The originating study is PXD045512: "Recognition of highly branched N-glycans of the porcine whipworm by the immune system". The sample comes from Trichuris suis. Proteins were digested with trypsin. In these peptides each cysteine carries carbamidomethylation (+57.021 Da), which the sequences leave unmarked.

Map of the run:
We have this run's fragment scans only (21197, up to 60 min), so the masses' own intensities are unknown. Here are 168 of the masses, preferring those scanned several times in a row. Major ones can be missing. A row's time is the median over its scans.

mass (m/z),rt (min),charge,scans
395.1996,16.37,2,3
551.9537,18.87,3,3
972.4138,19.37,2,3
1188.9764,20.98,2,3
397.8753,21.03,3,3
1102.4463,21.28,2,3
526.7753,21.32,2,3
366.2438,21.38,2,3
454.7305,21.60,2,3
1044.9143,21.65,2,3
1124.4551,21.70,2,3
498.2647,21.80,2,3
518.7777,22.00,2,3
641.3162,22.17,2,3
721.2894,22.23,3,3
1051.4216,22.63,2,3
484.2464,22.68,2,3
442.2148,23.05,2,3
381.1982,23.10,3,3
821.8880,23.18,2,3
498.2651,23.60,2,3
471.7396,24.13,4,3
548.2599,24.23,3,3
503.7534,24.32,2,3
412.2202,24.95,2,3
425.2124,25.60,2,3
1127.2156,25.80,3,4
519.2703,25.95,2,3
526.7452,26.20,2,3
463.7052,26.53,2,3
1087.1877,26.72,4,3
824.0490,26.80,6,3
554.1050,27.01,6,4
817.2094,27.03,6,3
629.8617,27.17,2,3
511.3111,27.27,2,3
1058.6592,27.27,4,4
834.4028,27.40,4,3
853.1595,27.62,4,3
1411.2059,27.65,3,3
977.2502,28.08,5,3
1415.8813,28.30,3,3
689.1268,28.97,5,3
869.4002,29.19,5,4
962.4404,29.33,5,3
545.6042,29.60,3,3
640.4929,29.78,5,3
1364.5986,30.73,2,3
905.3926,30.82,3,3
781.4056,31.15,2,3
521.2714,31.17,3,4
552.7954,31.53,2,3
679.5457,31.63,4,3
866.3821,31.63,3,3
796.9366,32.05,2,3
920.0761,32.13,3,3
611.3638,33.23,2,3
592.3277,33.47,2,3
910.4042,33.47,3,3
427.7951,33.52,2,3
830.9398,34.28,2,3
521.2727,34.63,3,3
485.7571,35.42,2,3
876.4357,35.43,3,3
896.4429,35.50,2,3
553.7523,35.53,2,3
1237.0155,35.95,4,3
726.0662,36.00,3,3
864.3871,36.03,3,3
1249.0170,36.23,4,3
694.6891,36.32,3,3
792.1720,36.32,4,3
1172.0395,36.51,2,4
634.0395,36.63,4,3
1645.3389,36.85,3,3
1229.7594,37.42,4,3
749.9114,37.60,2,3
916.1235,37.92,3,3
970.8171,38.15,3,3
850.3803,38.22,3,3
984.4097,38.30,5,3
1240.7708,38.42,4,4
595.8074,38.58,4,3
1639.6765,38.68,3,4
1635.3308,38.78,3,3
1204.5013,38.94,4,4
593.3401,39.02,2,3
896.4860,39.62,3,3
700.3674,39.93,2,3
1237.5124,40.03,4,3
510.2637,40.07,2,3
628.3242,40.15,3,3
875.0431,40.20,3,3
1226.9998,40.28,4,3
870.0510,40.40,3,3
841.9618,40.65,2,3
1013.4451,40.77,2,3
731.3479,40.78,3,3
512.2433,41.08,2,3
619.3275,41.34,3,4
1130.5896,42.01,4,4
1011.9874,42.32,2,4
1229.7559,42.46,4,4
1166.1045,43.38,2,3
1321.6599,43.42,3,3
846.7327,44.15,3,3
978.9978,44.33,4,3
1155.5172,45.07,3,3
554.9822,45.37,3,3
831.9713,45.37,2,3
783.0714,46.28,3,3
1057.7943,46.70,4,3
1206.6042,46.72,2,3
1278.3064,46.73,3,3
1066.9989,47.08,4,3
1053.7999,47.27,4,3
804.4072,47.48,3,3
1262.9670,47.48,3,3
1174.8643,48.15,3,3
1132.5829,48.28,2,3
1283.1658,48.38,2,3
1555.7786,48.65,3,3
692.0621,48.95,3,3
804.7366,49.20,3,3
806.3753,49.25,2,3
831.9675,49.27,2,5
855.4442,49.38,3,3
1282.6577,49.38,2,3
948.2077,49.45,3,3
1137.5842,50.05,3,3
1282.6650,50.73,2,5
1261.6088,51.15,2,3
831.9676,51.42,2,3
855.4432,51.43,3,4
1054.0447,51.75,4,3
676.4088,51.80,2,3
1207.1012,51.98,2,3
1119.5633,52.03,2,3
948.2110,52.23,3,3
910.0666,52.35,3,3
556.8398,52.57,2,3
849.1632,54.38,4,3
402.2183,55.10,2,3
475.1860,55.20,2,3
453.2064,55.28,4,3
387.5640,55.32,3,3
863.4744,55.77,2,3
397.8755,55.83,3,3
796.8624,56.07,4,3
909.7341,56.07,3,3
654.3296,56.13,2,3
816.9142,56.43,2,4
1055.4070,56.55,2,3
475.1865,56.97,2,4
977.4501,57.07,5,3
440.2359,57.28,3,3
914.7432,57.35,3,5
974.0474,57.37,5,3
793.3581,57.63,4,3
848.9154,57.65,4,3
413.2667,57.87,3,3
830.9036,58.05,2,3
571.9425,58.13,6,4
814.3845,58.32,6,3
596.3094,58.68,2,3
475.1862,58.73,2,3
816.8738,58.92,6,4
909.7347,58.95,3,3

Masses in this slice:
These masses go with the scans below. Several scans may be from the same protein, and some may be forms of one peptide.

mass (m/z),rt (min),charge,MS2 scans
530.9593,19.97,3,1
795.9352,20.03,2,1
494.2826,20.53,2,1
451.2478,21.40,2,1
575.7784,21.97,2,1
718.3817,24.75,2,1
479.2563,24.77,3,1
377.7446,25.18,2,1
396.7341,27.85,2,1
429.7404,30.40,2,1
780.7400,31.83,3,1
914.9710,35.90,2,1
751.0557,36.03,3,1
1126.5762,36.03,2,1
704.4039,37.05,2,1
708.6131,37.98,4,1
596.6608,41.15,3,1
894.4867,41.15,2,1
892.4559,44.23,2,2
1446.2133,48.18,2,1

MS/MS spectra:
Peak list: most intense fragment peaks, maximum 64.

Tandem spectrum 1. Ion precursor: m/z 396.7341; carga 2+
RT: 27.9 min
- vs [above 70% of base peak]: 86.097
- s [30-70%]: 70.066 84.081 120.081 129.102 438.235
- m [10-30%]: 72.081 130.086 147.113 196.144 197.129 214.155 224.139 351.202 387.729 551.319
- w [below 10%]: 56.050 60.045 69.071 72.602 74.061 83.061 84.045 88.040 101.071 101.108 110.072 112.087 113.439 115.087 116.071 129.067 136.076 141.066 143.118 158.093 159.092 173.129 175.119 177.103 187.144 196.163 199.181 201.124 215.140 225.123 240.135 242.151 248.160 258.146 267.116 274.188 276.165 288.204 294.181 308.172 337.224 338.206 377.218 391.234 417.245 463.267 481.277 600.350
Leading candidate: QLLSGFK
Estimated confidence: 99%
Explained peaks: 147.113 y1, 294.181 y2, 351.202 y3, 438.235 y4, 551.319 y5, 276.165 y5 2+, 242.151 b2, 129.102 y1-H2O, 130.086 y1-NH3, 224.139 b2-H2O, 225.123 b2-NH3, 337.224 b3-H2O, 338.206 b3-NH3, 481.277 b5-H2O, 101.071 a1, 214.155 a2, 387.729 prec-H2O 2+, 173.129 internal-LS-CO, 201.124 internal-LS, 240.135 internal-LSG-H2O, 258.146 internal-LSG, 60.045 immonium S, 84.045 immonium Q-NH3, 84.081 immonium K-NH3, 86.097 immonium L/I, 101.108 immonium K, 120.081 immonium F

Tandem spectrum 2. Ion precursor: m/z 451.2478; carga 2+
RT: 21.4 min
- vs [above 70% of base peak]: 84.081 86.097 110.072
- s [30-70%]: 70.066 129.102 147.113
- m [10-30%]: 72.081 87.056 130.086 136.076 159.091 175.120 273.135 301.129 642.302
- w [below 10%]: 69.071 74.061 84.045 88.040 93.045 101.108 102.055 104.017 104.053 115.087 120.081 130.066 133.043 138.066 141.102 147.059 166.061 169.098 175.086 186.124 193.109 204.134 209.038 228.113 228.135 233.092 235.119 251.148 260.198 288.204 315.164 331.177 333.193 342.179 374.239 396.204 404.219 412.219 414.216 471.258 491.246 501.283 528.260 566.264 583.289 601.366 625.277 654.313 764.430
Leading candidate: HYLNNLK
Estimated confidence: 99%
Explained peaks: 147.113 y1, 260.198 y2, 374.239 y3, 601.366 y5, 764.430 y6, 301.129 b2, 414.216 b3, 528.260 b4, 642.302 b5, 129.102 y1-H2O, 130.086 y1-NH3, 471.258 y4-NH3, 396.204 b3-H2O, 625.277 b5-NH3, 273.135 a2, 228.135 internal-LN, 342.179 internal-LNN, 84.081 immonium K-NH3, 86.097 immonium L/I, 87.056 immonium N, 101.108 immonium K, 110.072 immonium H, 136.076 immonium Y

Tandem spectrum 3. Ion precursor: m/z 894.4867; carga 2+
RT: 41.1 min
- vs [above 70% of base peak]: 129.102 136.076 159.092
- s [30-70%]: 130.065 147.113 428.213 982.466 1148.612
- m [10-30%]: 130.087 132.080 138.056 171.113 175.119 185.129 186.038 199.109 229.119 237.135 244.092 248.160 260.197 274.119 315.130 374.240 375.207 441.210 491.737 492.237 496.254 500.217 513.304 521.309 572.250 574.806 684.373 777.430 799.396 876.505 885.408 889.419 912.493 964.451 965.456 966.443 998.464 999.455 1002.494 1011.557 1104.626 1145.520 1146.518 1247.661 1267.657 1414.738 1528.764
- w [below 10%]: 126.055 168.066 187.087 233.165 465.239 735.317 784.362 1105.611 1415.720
Leading candidate: IAQDLVHVLDYFNIK
Estimated confidence: 99%
Explained peaks: 147.113 y1, 260.197 y2, 374.240 y3, 521.309 y4, 684.373 y5, 799.396 y6, 912.493 y7, 1011.557 y8, 1148.612 y9, 574.806 y9 2+, 1247.661 y10, 185.129 b2, 428.213 b4, 777.430 b7, 876.505 b8, 1104.626 b10, 1267.657 b11, 1414.738 b12, 1528.764 b13, 129.102 y1-H2O, 130.087 y1-NH3, 229.119 internal-DL, 237.135 internal-VH, 244.092 internal-QD, 315.130 internal-AQD, 136.076 immonium Y

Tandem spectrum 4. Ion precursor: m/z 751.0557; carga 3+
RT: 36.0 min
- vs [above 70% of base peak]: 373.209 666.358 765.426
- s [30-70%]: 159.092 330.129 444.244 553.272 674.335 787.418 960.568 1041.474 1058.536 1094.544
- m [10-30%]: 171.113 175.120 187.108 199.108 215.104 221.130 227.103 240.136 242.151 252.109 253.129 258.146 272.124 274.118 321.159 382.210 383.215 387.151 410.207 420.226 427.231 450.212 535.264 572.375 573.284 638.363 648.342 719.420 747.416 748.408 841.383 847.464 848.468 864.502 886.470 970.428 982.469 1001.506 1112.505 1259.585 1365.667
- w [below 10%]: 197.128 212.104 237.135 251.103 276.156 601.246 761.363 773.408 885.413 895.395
Leading candidate: HNSTLLVVDDVGDVLTEAPEK
Estimated confidence: 99%
Explained peaks: 276.156 y2, 373.209 y3, 187.108 y3 2+, 444.244 y4, 573.284 y5, 674.335 y6, 787.418 y7, 1001.506 y9, 1058.536 y10, 252.109 b2, 553.272 b5, 666.358 b6, 765.426 b7, 383.215 b7 2+, 864.502 b8, 1094.544 b10, 1365.667 b13, 258.146 y2-H2O, 535.264 b5-H2O, 648.342 b6-H2O, 747.416 b7-H2O, 748.408 b7-NH3, 847.464 b8-NH3, 638.363 a6, 199.108 internal-PE-CO, 215.104 internal-VD, 227.103 internal-PE, 272.124 internal-DVG, 330.129 internal-VDD, 387.151 internal-DDVG

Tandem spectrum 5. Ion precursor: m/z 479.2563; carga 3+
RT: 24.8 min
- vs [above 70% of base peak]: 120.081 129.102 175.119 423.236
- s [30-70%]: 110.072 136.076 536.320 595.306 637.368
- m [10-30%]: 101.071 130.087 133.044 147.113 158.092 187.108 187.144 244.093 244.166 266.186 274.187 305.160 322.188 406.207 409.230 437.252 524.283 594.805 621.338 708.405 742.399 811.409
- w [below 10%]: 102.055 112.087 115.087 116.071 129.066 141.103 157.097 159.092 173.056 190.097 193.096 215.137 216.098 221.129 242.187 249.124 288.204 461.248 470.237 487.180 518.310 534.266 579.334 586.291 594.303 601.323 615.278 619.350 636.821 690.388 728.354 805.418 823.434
Leading candidate: IKNEQDATLTFR
Estimated confidence: 98%
Explained peaks: 175.119 y1, 322.188 y2, 423.236 y3, 536.320 y4, 637.368 y5, 708.405 y6, 823.434 y7, 242.187 b2, 728.354 b6, 158.092 y1-NH3, 305.160 y2-NH3, 406.207 y3-NH3, 518.310 y4-H2O, 690.388 y6-H2O, 805.418 y7-H2O, 487.180 internal-NEQD, 101.071 immonium Q, 102.055 immonium E, 112.087 immonium R-NH3, 120.081 immonium F

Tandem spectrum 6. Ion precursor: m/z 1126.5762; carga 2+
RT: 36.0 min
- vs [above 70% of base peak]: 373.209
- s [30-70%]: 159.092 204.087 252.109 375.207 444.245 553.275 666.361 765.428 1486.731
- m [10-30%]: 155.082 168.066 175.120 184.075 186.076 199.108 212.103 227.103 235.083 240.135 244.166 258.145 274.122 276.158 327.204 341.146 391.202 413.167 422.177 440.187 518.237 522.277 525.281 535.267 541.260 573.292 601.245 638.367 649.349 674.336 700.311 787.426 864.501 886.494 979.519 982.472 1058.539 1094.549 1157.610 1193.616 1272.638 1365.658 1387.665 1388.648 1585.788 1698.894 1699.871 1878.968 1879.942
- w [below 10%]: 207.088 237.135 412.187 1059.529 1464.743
Leading candidate: HNSTLLVVDDVGDVLTEAPEK at M+1
Estimated confidence: 99%
Explained peaks: 276.158 y2, 373.209 y3, 444.245 y4, 573.292 y5, 674.336 y6, 787.426 y7, 886.494 y8, 1058.539 y10, 1157.610 y11, 1272.638 y12, 1387.665 y13, 1486.731 y14, 1585.788 y15, 1698.894 y16, 252.109 b2, 440.187 b4, 553.275 b5, 666.361 b6, 765.428 b7, 864.501 b8, 979.519 b9, 1094.549 b10, 1193.616 b11, 1365.658 b13, 1464.743 b14, 1878.968 b18, 258.145 y2-H2O, 235.083 b2-NH3, 422.177 b4-H2O, 535.267 b5-H2O, 525.281 a5, 638.367 a6, 199.108 internal-PE-CO, 227.103 internal-PE

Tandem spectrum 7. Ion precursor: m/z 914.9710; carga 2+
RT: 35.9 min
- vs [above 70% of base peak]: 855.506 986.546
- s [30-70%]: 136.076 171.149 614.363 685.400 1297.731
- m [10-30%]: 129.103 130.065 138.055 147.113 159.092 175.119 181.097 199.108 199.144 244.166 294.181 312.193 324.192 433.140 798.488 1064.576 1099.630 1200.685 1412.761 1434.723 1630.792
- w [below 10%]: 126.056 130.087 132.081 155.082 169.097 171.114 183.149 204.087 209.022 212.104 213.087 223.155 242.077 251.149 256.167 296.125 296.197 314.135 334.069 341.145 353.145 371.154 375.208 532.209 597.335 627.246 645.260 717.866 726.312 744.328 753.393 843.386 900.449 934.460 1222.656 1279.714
Leading candidate: VVGCDPTIMGIAPASAIR at M+1
Estimated confidence: 90%
Explained peaks: 175.119 y1, 614.363 y6, 685.400 y7, 798.488 y8, 855.506 y9, 986.546 y10, 1099.630 y11, 1200.685 y12, 1297.731 y13, 1412.761 y14, 199.144 b2, 256.167 b3, 597.335 y6-NH3, 1279.714 y13-H2O, 171.149 a2, 169.097 internal-AP, 171.114 internal-GI, 181.097 internal-PT-H2O, 199.108 internal-PT, 213.087 internal-DP, 294.181 internal-PTI-H2O, 296.125 internal-DPT-H2O, 312.193 internal-PTI, 314.135 internal-DPT

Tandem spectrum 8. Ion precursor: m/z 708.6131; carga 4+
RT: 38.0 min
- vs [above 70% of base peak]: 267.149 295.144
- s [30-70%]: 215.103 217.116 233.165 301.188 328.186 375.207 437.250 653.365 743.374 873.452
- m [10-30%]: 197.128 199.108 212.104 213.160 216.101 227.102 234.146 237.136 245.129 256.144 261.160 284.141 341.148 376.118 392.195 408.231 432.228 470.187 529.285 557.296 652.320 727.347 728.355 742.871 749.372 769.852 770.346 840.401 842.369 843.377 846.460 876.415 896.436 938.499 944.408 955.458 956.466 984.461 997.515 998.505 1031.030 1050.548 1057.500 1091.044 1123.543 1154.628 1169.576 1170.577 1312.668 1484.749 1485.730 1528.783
Leading candidate: FFIFPWSLQHPNYPFEKPPNKPT
Estimated confidence: 90%
Explained peaks: 217.116 y2, 653.365 y6, 261.160 y7 3+, 529.285 y9 2+, 1154.628 y10, 1528.783 y13, 997.515 y17 2+, 295.144 b2, 408.231 b3, 199.108 y2-H2O, 328.186 y3-NH3, 749.372 b12-NH3 2+, 267.149 a2, 437.250 internal-KPPN

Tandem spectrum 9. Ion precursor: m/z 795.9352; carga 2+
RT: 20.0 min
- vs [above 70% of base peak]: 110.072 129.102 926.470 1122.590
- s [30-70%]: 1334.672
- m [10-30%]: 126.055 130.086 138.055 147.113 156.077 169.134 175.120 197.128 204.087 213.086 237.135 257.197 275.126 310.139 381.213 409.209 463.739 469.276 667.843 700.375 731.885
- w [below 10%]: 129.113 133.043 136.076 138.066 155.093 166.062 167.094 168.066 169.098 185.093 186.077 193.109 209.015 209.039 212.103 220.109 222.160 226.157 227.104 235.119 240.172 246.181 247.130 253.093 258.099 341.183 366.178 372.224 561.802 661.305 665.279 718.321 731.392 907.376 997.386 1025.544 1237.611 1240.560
Leading candidate: KKPDPVPEPQAAGTR
Estimated confidence: 99%
Explained peaks: 175.120 y1, 700.375 y7, 926.470 y9, 463.739 y9 2+, 1025.544 y10, 1122.590 y11, 561.802 y11 2+, 1237.611 y12, 1334.672 y13, 667.843 y13 2+, 731.885 y14 2+, 257.197 b2, 469.276 b4, 240.172 b2-NH3, 169.134 internal-PV-CO, 185.093 internal-PD-CO, 197.128 internal-PV, 213.086 internal-PD, 226.157 internal-KP, 227.104 internal-PE, 310.139 internal-PDP, 341.183 internal-KPD, 409.209 internal-PDPV, 129.113 immonium R

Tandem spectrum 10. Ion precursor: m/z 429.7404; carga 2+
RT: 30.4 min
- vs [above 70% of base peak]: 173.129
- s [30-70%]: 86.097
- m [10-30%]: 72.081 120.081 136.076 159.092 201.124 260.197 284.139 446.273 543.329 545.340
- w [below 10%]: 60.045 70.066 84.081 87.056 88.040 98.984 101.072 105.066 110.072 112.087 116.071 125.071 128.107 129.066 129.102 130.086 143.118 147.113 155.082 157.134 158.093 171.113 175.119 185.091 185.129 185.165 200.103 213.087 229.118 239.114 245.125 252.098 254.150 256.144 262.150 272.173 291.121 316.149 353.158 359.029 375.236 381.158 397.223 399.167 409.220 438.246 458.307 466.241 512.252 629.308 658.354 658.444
Leading candidate: SIDPWLK
Estimated confidence: 98%
Explained peaks: 147.113 y1, 260.197 y2, 446.273 y3, 543.329 y4, 658.354 y5, 201.124 b2, 316.149 b3, 129.102 y1-H2O, 130.086 y1-NH3, 60.045 a1, 173.129 a2, 185.091 internal-DP-CO, 213.087 internal-DP, 229.118 internal-ID, 256.144 internal-PW-CO, 284.139 internal-PW, 397.223 internal-PWL, 399.167 internal-DPW, 512.252 internal-IDPW, 70.066 immonium P, 84.081 immonium K-NH3, 86.097 immonium L/I, 88.040 immonium D, 159.092 immonium W

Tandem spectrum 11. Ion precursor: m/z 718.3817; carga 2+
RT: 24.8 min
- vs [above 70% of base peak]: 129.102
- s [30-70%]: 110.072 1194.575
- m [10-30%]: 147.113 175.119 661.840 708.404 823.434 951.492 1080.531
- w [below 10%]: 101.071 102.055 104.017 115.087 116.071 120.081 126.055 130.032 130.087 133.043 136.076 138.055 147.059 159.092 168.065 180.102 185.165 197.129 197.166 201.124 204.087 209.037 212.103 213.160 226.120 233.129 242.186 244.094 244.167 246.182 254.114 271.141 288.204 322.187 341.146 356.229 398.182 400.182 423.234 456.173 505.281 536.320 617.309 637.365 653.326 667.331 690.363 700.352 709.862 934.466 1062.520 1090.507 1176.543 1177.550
Same neutral mass as scan 5, in a different charge state and at about the same time. Recurring here: scan 5's b2, y1, y2, y3, y4, y5, y6 and y7.
Leading candidate: IKNEQDATLTFR
Estimated confidence: 99%
Explained peaks: 175.119 y1, 322.187 y2, 423.234 y3, 536.320 y4, 637.365 y5, 708.404 y6, 823.434 y7, 951.492 y8, 1080.531 y9, 1194.575 y10, 661.840 y11 2+, 242.186 b2, 356.229 b3, 934.466 y8-NH3, 1062.520 y9-H2O, 1177.550 y10-NH3, 653.326 y11-NH3 2+, 709.862 prec-NH3 2+, 244.094 internal-NE, 101.071 immonium Q, 102.055 immonium E, 120.081 immonium F

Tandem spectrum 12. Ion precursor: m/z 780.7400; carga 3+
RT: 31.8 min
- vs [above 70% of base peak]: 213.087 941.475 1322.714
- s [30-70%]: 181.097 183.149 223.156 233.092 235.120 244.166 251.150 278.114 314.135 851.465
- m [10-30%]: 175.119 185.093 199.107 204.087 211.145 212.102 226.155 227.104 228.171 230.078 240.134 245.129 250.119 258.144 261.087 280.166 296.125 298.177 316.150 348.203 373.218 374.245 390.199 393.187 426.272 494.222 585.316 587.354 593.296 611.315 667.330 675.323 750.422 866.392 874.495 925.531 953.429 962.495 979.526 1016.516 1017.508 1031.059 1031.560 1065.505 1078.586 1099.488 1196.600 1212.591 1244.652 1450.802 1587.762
Leading candidate: YNPDTPTVKPFVQTYNVNLK at M+2
Estimated confidence: 99%
Explained peaks: 374.245 y3, 587.354 y5, 750.422 y6, 851.465 y7, 979.526 y8, 1078.586 y9, 1322.714 y11, 1450.802 y12, 874.495 y15 2+, 1031.059 y18 2+, 278.114 b2, 1016.516 b9, 962.495 y8-NH3, 261.087 b2-NH3, 250.119 a2, 280.166 internal-PTV-H2O, 296.125 internal-PDT-H2O, 298.177 internal-PTV, 314.135 internal-PDT, 426.272 internal-PTVK, 1031.560 y18 2+ 13C

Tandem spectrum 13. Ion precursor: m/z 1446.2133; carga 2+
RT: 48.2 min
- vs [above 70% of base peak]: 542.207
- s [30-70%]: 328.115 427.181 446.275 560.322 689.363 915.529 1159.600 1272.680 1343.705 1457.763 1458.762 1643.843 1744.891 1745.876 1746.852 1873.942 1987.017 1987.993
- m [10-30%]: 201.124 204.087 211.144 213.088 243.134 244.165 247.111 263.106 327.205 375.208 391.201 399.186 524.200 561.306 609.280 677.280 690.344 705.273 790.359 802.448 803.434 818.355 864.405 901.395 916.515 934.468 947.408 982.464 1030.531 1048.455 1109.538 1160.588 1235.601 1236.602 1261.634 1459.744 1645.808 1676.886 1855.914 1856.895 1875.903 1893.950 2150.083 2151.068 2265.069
Leading candidate: TVPDDVDYLETWNALEDLLENGLTR
Estimated confidence: 90%
Explained peaks: 446.275 y4, 560.322 y5, 689.363 y6, 802.448 y7, 915.529 y8, 1159.600 y10, 1272.680 y11, 1343.705 y12, 1457.763 y13, 1643.843 y14, 1744.891 y15, 1873.942 y16, 1987.017 y17, 2150.083 y18, 201.124 b2, 1855.914 y16-H2O, 1856.895 y16-NH3, 328.115 internal-PDD, 427.181 internal-VPDD, 542.207 internal-PDDVD, 705.273 internal-PDDVDY, 1458.762 y13 13C

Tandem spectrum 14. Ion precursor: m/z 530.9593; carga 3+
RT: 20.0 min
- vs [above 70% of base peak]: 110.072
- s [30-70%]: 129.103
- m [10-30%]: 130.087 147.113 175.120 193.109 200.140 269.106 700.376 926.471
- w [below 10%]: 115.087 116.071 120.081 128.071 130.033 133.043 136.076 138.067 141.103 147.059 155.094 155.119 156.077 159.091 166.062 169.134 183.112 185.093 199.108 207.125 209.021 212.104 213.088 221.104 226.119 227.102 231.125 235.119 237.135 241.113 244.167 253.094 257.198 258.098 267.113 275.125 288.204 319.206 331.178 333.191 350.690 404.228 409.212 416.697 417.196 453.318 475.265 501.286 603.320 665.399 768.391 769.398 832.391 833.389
Same neutral mass as scan 9, in a different charge state and at about the same time. Shared peaks include scan 9's b2, y1, y7 and y9.
Leading candidate: KKPDPVPEPQAAGTR
Estimated confidence: 99%
Explained peaks: 175.120 y1, 333.191 y3, 404.228 y4, 475.265 y5, 603.320 y6, 700.376 y7, 350.690 y7 2+, 926.471 y9, 257.198 b2, 129.103 b2 2+, 665.399 b6, 409.212 internal-PDPV

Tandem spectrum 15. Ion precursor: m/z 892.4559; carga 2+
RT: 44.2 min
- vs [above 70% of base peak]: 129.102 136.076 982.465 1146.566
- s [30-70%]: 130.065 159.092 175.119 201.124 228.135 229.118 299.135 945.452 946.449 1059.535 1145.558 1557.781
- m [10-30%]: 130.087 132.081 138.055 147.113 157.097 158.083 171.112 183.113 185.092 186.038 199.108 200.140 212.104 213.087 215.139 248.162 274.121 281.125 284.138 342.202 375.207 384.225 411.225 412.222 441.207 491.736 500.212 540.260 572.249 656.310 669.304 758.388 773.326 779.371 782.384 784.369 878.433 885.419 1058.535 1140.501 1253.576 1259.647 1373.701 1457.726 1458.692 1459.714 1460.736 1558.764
Leading candidate: LNPSNLSLYLESFMR
Estimated confidence: 99%
Explained peaks: 175.119 y1, 540.260 y4, 669.304 y5, 782.384 y6, 945.452 y7, 1058.535 y8, 1145.558 y9, 1459.714 y12, 228.135 b2, 412.222 b4, 1460.736 b13-H2O, 200.140 a2, 384.225 a4, 281.125 internal-NPS-H2O, 299.135 internal-NPS, 136.076 immonium Y

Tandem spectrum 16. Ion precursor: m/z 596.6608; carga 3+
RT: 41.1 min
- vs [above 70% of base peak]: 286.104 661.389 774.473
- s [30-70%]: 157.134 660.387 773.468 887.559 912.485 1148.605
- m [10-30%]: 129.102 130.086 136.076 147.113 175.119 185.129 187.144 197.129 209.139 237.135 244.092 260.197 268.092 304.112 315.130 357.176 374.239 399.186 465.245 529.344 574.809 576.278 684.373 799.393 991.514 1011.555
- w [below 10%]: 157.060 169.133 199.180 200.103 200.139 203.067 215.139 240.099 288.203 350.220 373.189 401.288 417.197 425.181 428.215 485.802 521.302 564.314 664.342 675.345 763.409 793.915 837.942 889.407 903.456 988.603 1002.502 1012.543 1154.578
Same neutral mass as scan 3, in a different charge state and at about the same time. Recurring here: that scan's y3, y4, y5, y6, y7, y8, y9 and y9 2+.
Leading candidate: IAQDLVHVLDYFNIK
Estimated confidence: 99%
Explained peaks: 147.113 y1, 260.197 y2, 374.239 y3, 521.302 y4, 684.373 y5, 799.393 y6, 912.485 y7, 1011.555 y8, 1148.605 y9, 574.809 y9 2+, 837.942 y14 2+, 185.129 b2, 428.215 b4, 129.102 y1-H2O, 130.086 y1-NH3, 793.915 y13-NH3 2+, 157.134 a2, 315.130 internal-AQD, 350.220 internal-LVH, 357.176 internal-QDL, 425.181 internal-YFN, 465.245 internal-DLVH, 136.076 immonium Y

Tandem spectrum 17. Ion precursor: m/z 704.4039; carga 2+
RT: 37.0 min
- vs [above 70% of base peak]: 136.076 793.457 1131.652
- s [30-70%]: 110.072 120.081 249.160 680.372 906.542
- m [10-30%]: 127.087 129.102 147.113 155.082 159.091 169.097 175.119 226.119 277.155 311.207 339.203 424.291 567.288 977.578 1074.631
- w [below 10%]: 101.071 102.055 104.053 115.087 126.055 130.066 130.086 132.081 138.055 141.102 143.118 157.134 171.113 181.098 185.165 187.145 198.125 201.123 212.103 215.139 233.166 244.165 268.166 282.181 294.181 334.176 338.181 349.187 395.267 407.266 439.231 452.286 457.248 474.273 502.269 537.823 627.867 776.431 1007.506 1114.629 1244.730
Leading candidate: YLGPAILLQTYR
Estimated confidence: 99%
Explained peaks: 175.119 y1, 338.181 y2, 439.231 y3, 567.288 y4, 680.372 y5, 793.457 y6, 906.542 y7, 977.578 y8, 1074.631 y9, 537.823 y9 2+, 1131.652 y10, 1244.730 y11, 277.155 b2, 334.176 b3, 502.269 b5, 776.431 y6-NH3, 1114.629 y10-NH3, 249.160 a2, 474.273 a5, 127.087 internal-GP-CO, 141.102 internal-PA-CO, 143.118 internal-LG-CO, 155.082 internal-GP, 169.097 internal-PA, 171.113 internal-LG, 226.119 internal-GPA, 268.166 internal-LGP, 282.181 internal-PAI, 339.203 internal-LGPA, 395.267 internal-PAIL, 101.071 immonium Q, 136.076 immonium Y

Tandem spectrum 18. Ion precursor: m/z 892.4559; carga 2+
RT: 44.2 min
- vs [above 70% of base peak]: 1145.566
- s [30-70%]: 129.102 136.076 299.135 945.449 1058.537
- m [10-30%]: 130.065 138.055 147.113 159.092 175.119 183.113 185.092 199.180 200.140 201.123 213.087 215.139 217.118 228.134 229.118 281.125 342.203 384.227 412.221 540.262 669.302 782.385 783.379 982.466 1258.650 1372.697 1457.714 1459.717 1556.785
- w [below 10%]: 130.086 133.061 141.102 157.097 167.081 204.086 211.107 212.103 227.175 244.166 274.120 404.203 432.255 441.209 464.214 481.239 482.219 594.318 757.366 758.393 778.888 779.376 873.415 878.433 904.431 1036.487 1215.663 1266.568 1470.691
The same precursor as scan 15 and at about the same time. Shared peaks include scan 15's y1, y4, y5, y6, y7, y8, y9 and y12.
Leading candidate: LNPSNLSLYLESFMR
Estimated confidence: 99%
Explained peaks: 175.119 y1, 540.262 y4, 669.302 y5, 782.385 y6, 945.449 y7, 1058.537 y8, 1145.566 y9, 1258.650 y10, 1372.697 y11, 1459.717 y12, 1556.785 y13, 778.888 y13 2+, 228.134 b2, 412.221 b4, 211.107 b2-NH3, 200.140 a2, 384.227 a4, 157.097 internal-PS-CO, 167.081 internal-PS-H2O, 183.113 internal-LS-H2O, 185.092 internal-PS, 201.123 internal-LS, 212.103 internal-NP, 281.125 internal-NPS-H2O, 299.135 internal-NPS, 136.076 immonium Y

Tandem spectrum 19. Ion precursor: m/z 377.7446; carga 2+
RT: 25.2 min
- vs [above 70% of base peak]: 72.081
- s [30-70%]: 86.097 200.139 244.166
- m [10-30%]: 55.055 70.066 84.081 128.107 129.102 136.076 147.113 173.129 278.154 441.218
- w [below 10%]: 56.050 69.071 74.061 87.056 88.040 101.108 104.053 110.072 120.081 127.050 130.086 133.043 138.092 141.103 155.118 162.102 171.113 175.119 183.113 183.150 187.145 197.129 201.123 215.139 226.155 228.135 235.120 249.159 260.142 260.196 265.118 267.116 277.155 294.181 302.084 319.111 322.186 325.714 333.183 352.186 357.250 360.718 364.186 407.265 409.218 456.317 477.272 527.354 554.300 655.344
Leading candidate: NIAVIPK
Estimated confidence: 98%
Explained peaks: 147.113 y1, 244.166 y2, 357.250 y3, 456.317 y4, 527.354 y5, 228.135 b2, 129.102 y1-H2O, 130.086 y1-NH3, 226.155 y2-H2O, 87.056 a1, 200.139 a2, 171.113 internal-AV, 70.066 immonium P, 72.081 immonium V, 84.081 immonium K-NH3, 86.097 immonium L/I, 101.108 immonium K

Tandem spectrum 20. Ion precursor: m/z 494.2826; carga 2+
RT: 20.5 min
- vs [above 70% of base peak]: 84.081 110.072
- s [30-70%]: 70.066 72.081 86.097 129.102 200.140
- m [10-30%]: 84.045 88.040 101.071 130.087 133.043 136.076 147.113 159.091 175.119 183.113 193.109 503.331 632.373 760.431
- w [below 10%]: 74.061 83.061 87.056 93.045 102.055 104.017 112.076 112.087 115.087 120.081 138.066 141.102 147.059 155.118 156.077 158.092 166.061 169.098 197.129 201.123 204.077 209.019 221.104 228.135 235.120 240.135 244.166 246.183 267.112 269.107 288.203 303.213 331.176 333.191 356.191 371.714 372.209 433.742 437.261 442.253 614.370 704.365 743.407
Leading candidate: NLQESLKR
Estimated confidence: 90%
Explained peaks: 175.119 y1, 303.213 y2, 503.331 y4, 632.373 y5, 760.431 y6, 437.261 y7 2+, 228.135 b2, 356.191 b3, 158.092 y1-NH3, 743.407 y6-NH3, 371.714 y6-H2O 2+, 372.209 y6-NH3 2+, 87.056 a1, 200.140 a2, 84.045 immonium E-H2O, 84.081 immonium K-NH3, 86.097 immonium L/I, 101.071 immonium Q, 102.055 immonium E, 112.087 immonium R-NH3

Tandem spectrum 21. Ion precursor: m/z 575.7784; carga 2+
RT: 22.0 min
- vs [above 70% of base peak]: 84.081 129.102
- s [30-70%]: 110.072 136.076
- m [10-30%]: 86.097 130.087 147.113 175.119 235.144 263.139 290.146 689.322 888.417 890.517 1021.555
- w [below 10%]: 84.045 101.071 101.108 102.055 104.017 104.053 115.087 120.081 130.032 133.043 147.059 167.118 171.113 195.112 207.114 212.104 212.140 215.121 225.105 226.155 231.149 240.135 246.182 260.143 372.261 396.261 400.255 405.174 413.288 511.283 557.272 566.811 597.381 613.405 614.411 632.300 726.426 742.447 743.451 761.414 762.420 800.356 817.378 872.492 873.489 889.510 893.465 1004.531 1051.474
Leading candidate: VYAQGNLDDR
Estimated confidence: 99%
Explained peaks: 175.119 y1, 290.146 y2, 405.174 y3, 632.300 y5, 689.322 y6, 817.378 y7, 888.417 y8, 1051.474 y9, 263.139 b2, 800.356 y7-NH3, 235.144 a2, 84.045 immonium Q-NH3, 86.097 immonium L/I, 101.071 immonium Q, 136.076 immonium Y

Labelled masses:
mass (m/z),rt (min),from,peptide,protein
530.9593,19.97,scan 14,KKPDPVPEPQAAGTR,"Succinate dehydrogenase [ubiquinone] iron-sulfur subunit, mitochondrial (A0A085MGD5)"
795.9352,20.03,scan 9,KKPDPVPEPQAAGTR,"Succinate dehydrogenase [ubiquinone] iron-sulfur subunit, mitochondrial (A0A085MGD5)"
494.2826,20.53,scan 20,NLQESLKR,Uncharacterized protein (A0A085LKZ4)
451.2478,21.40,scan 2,HYLNNLK,inx
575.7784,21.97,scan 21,VYAQGNLDDR,inx
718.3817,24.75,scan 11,IKNEQDATLTFR,"Succinate dehydrogenase [ubiquinone] iron-sulfur subunit, mitochondrial (A0A085MGD5)"
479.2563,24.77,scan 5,IKNEQDATLTFR,"Succinate dehydrogenase [ubiquinone] iron-sulfur subunit, mitochondrial (A0A085MGD5)"
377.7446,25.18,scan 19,NIAVIPK,Uncharacterized protein (A0A085LKZ4)
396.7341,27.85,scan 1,QLLSGFK,"Succinate dehydrogenase [ubiquinone] iron-sulfur subunit, mitochondrial (A0A085MGD5)"
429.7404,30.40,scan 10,SIDPWLK,"Succinate dehydrogenase [ubiquinone] iron-sulfur subunit, mitochondrial (A0A085MGD5)"
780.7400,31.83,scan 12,YNPDTPTVKPFVQTYNVNLK at M+2,"Succinate dehydrogenase [ubiquinone] iron-sulfur subunit, mitochondrial (A0A085MGD5)"
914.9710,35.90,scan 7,VVGCDPTIMGIAPASAIR at M+1,Acetyl-CoA C-acetyltransferase (A0A085NEL3)
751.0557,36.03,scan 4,HNSTLLVVDDVGDVLTEAPEK,inx
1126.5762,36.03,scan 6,HNSTLLVVDDVGDVLTEAPEK at M+1,inx
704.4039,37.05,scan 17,YLGPAILLQTYR,"Succinate dehydrogenase [ubiquinone] iron-sulfur subunit, mitochondrial (A0A085MGD5)"
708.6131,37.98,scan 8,FFIFPWSLQHPNYPFEKPPNKPT,Uncharacterized protein (A0A085LKZ4)
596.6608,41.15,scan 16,IAQDLVHVLDYFNIK,inx
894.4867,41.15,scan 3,IAQDLVHVLDYFNIK,inx
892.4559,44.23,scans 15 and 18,LNPSNLSLYLESFMR,inx
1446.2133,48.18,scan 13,TVPDDVDYLETWNALEDLLENGLTR,Uncharacterized protein (A0A085LKZ4)

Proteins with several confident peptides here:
- Scans 1, 5, 9, 10, 11, 12, 14 and 17: 6 peptides of Succinate dehydrogenase [ubiquinone] iron-sulfur subunit, mitochondrial (M513_02736, A0A085MGD5). These scans cover residues 39-58, 71-82, 144-150, 261-272 and 323-344 of its 345 residues.
- Scans 2, 3, 4, 6, 15, 16, 18 and 21: 5 peptides of Innexin (inx, A0A085MJL4). These scans cover residues 24-33, 97-111, 195-201, 204-218 and 258-278 of its 818 residues.
- Scans 8, 13, 19 and 20: 4 peptides of Uncharacterized protein (M513_13487, A0A085LKZ4). These scans cover residues 782-789, 825-849, 957-963 and 998-1020 of its 1020 residues.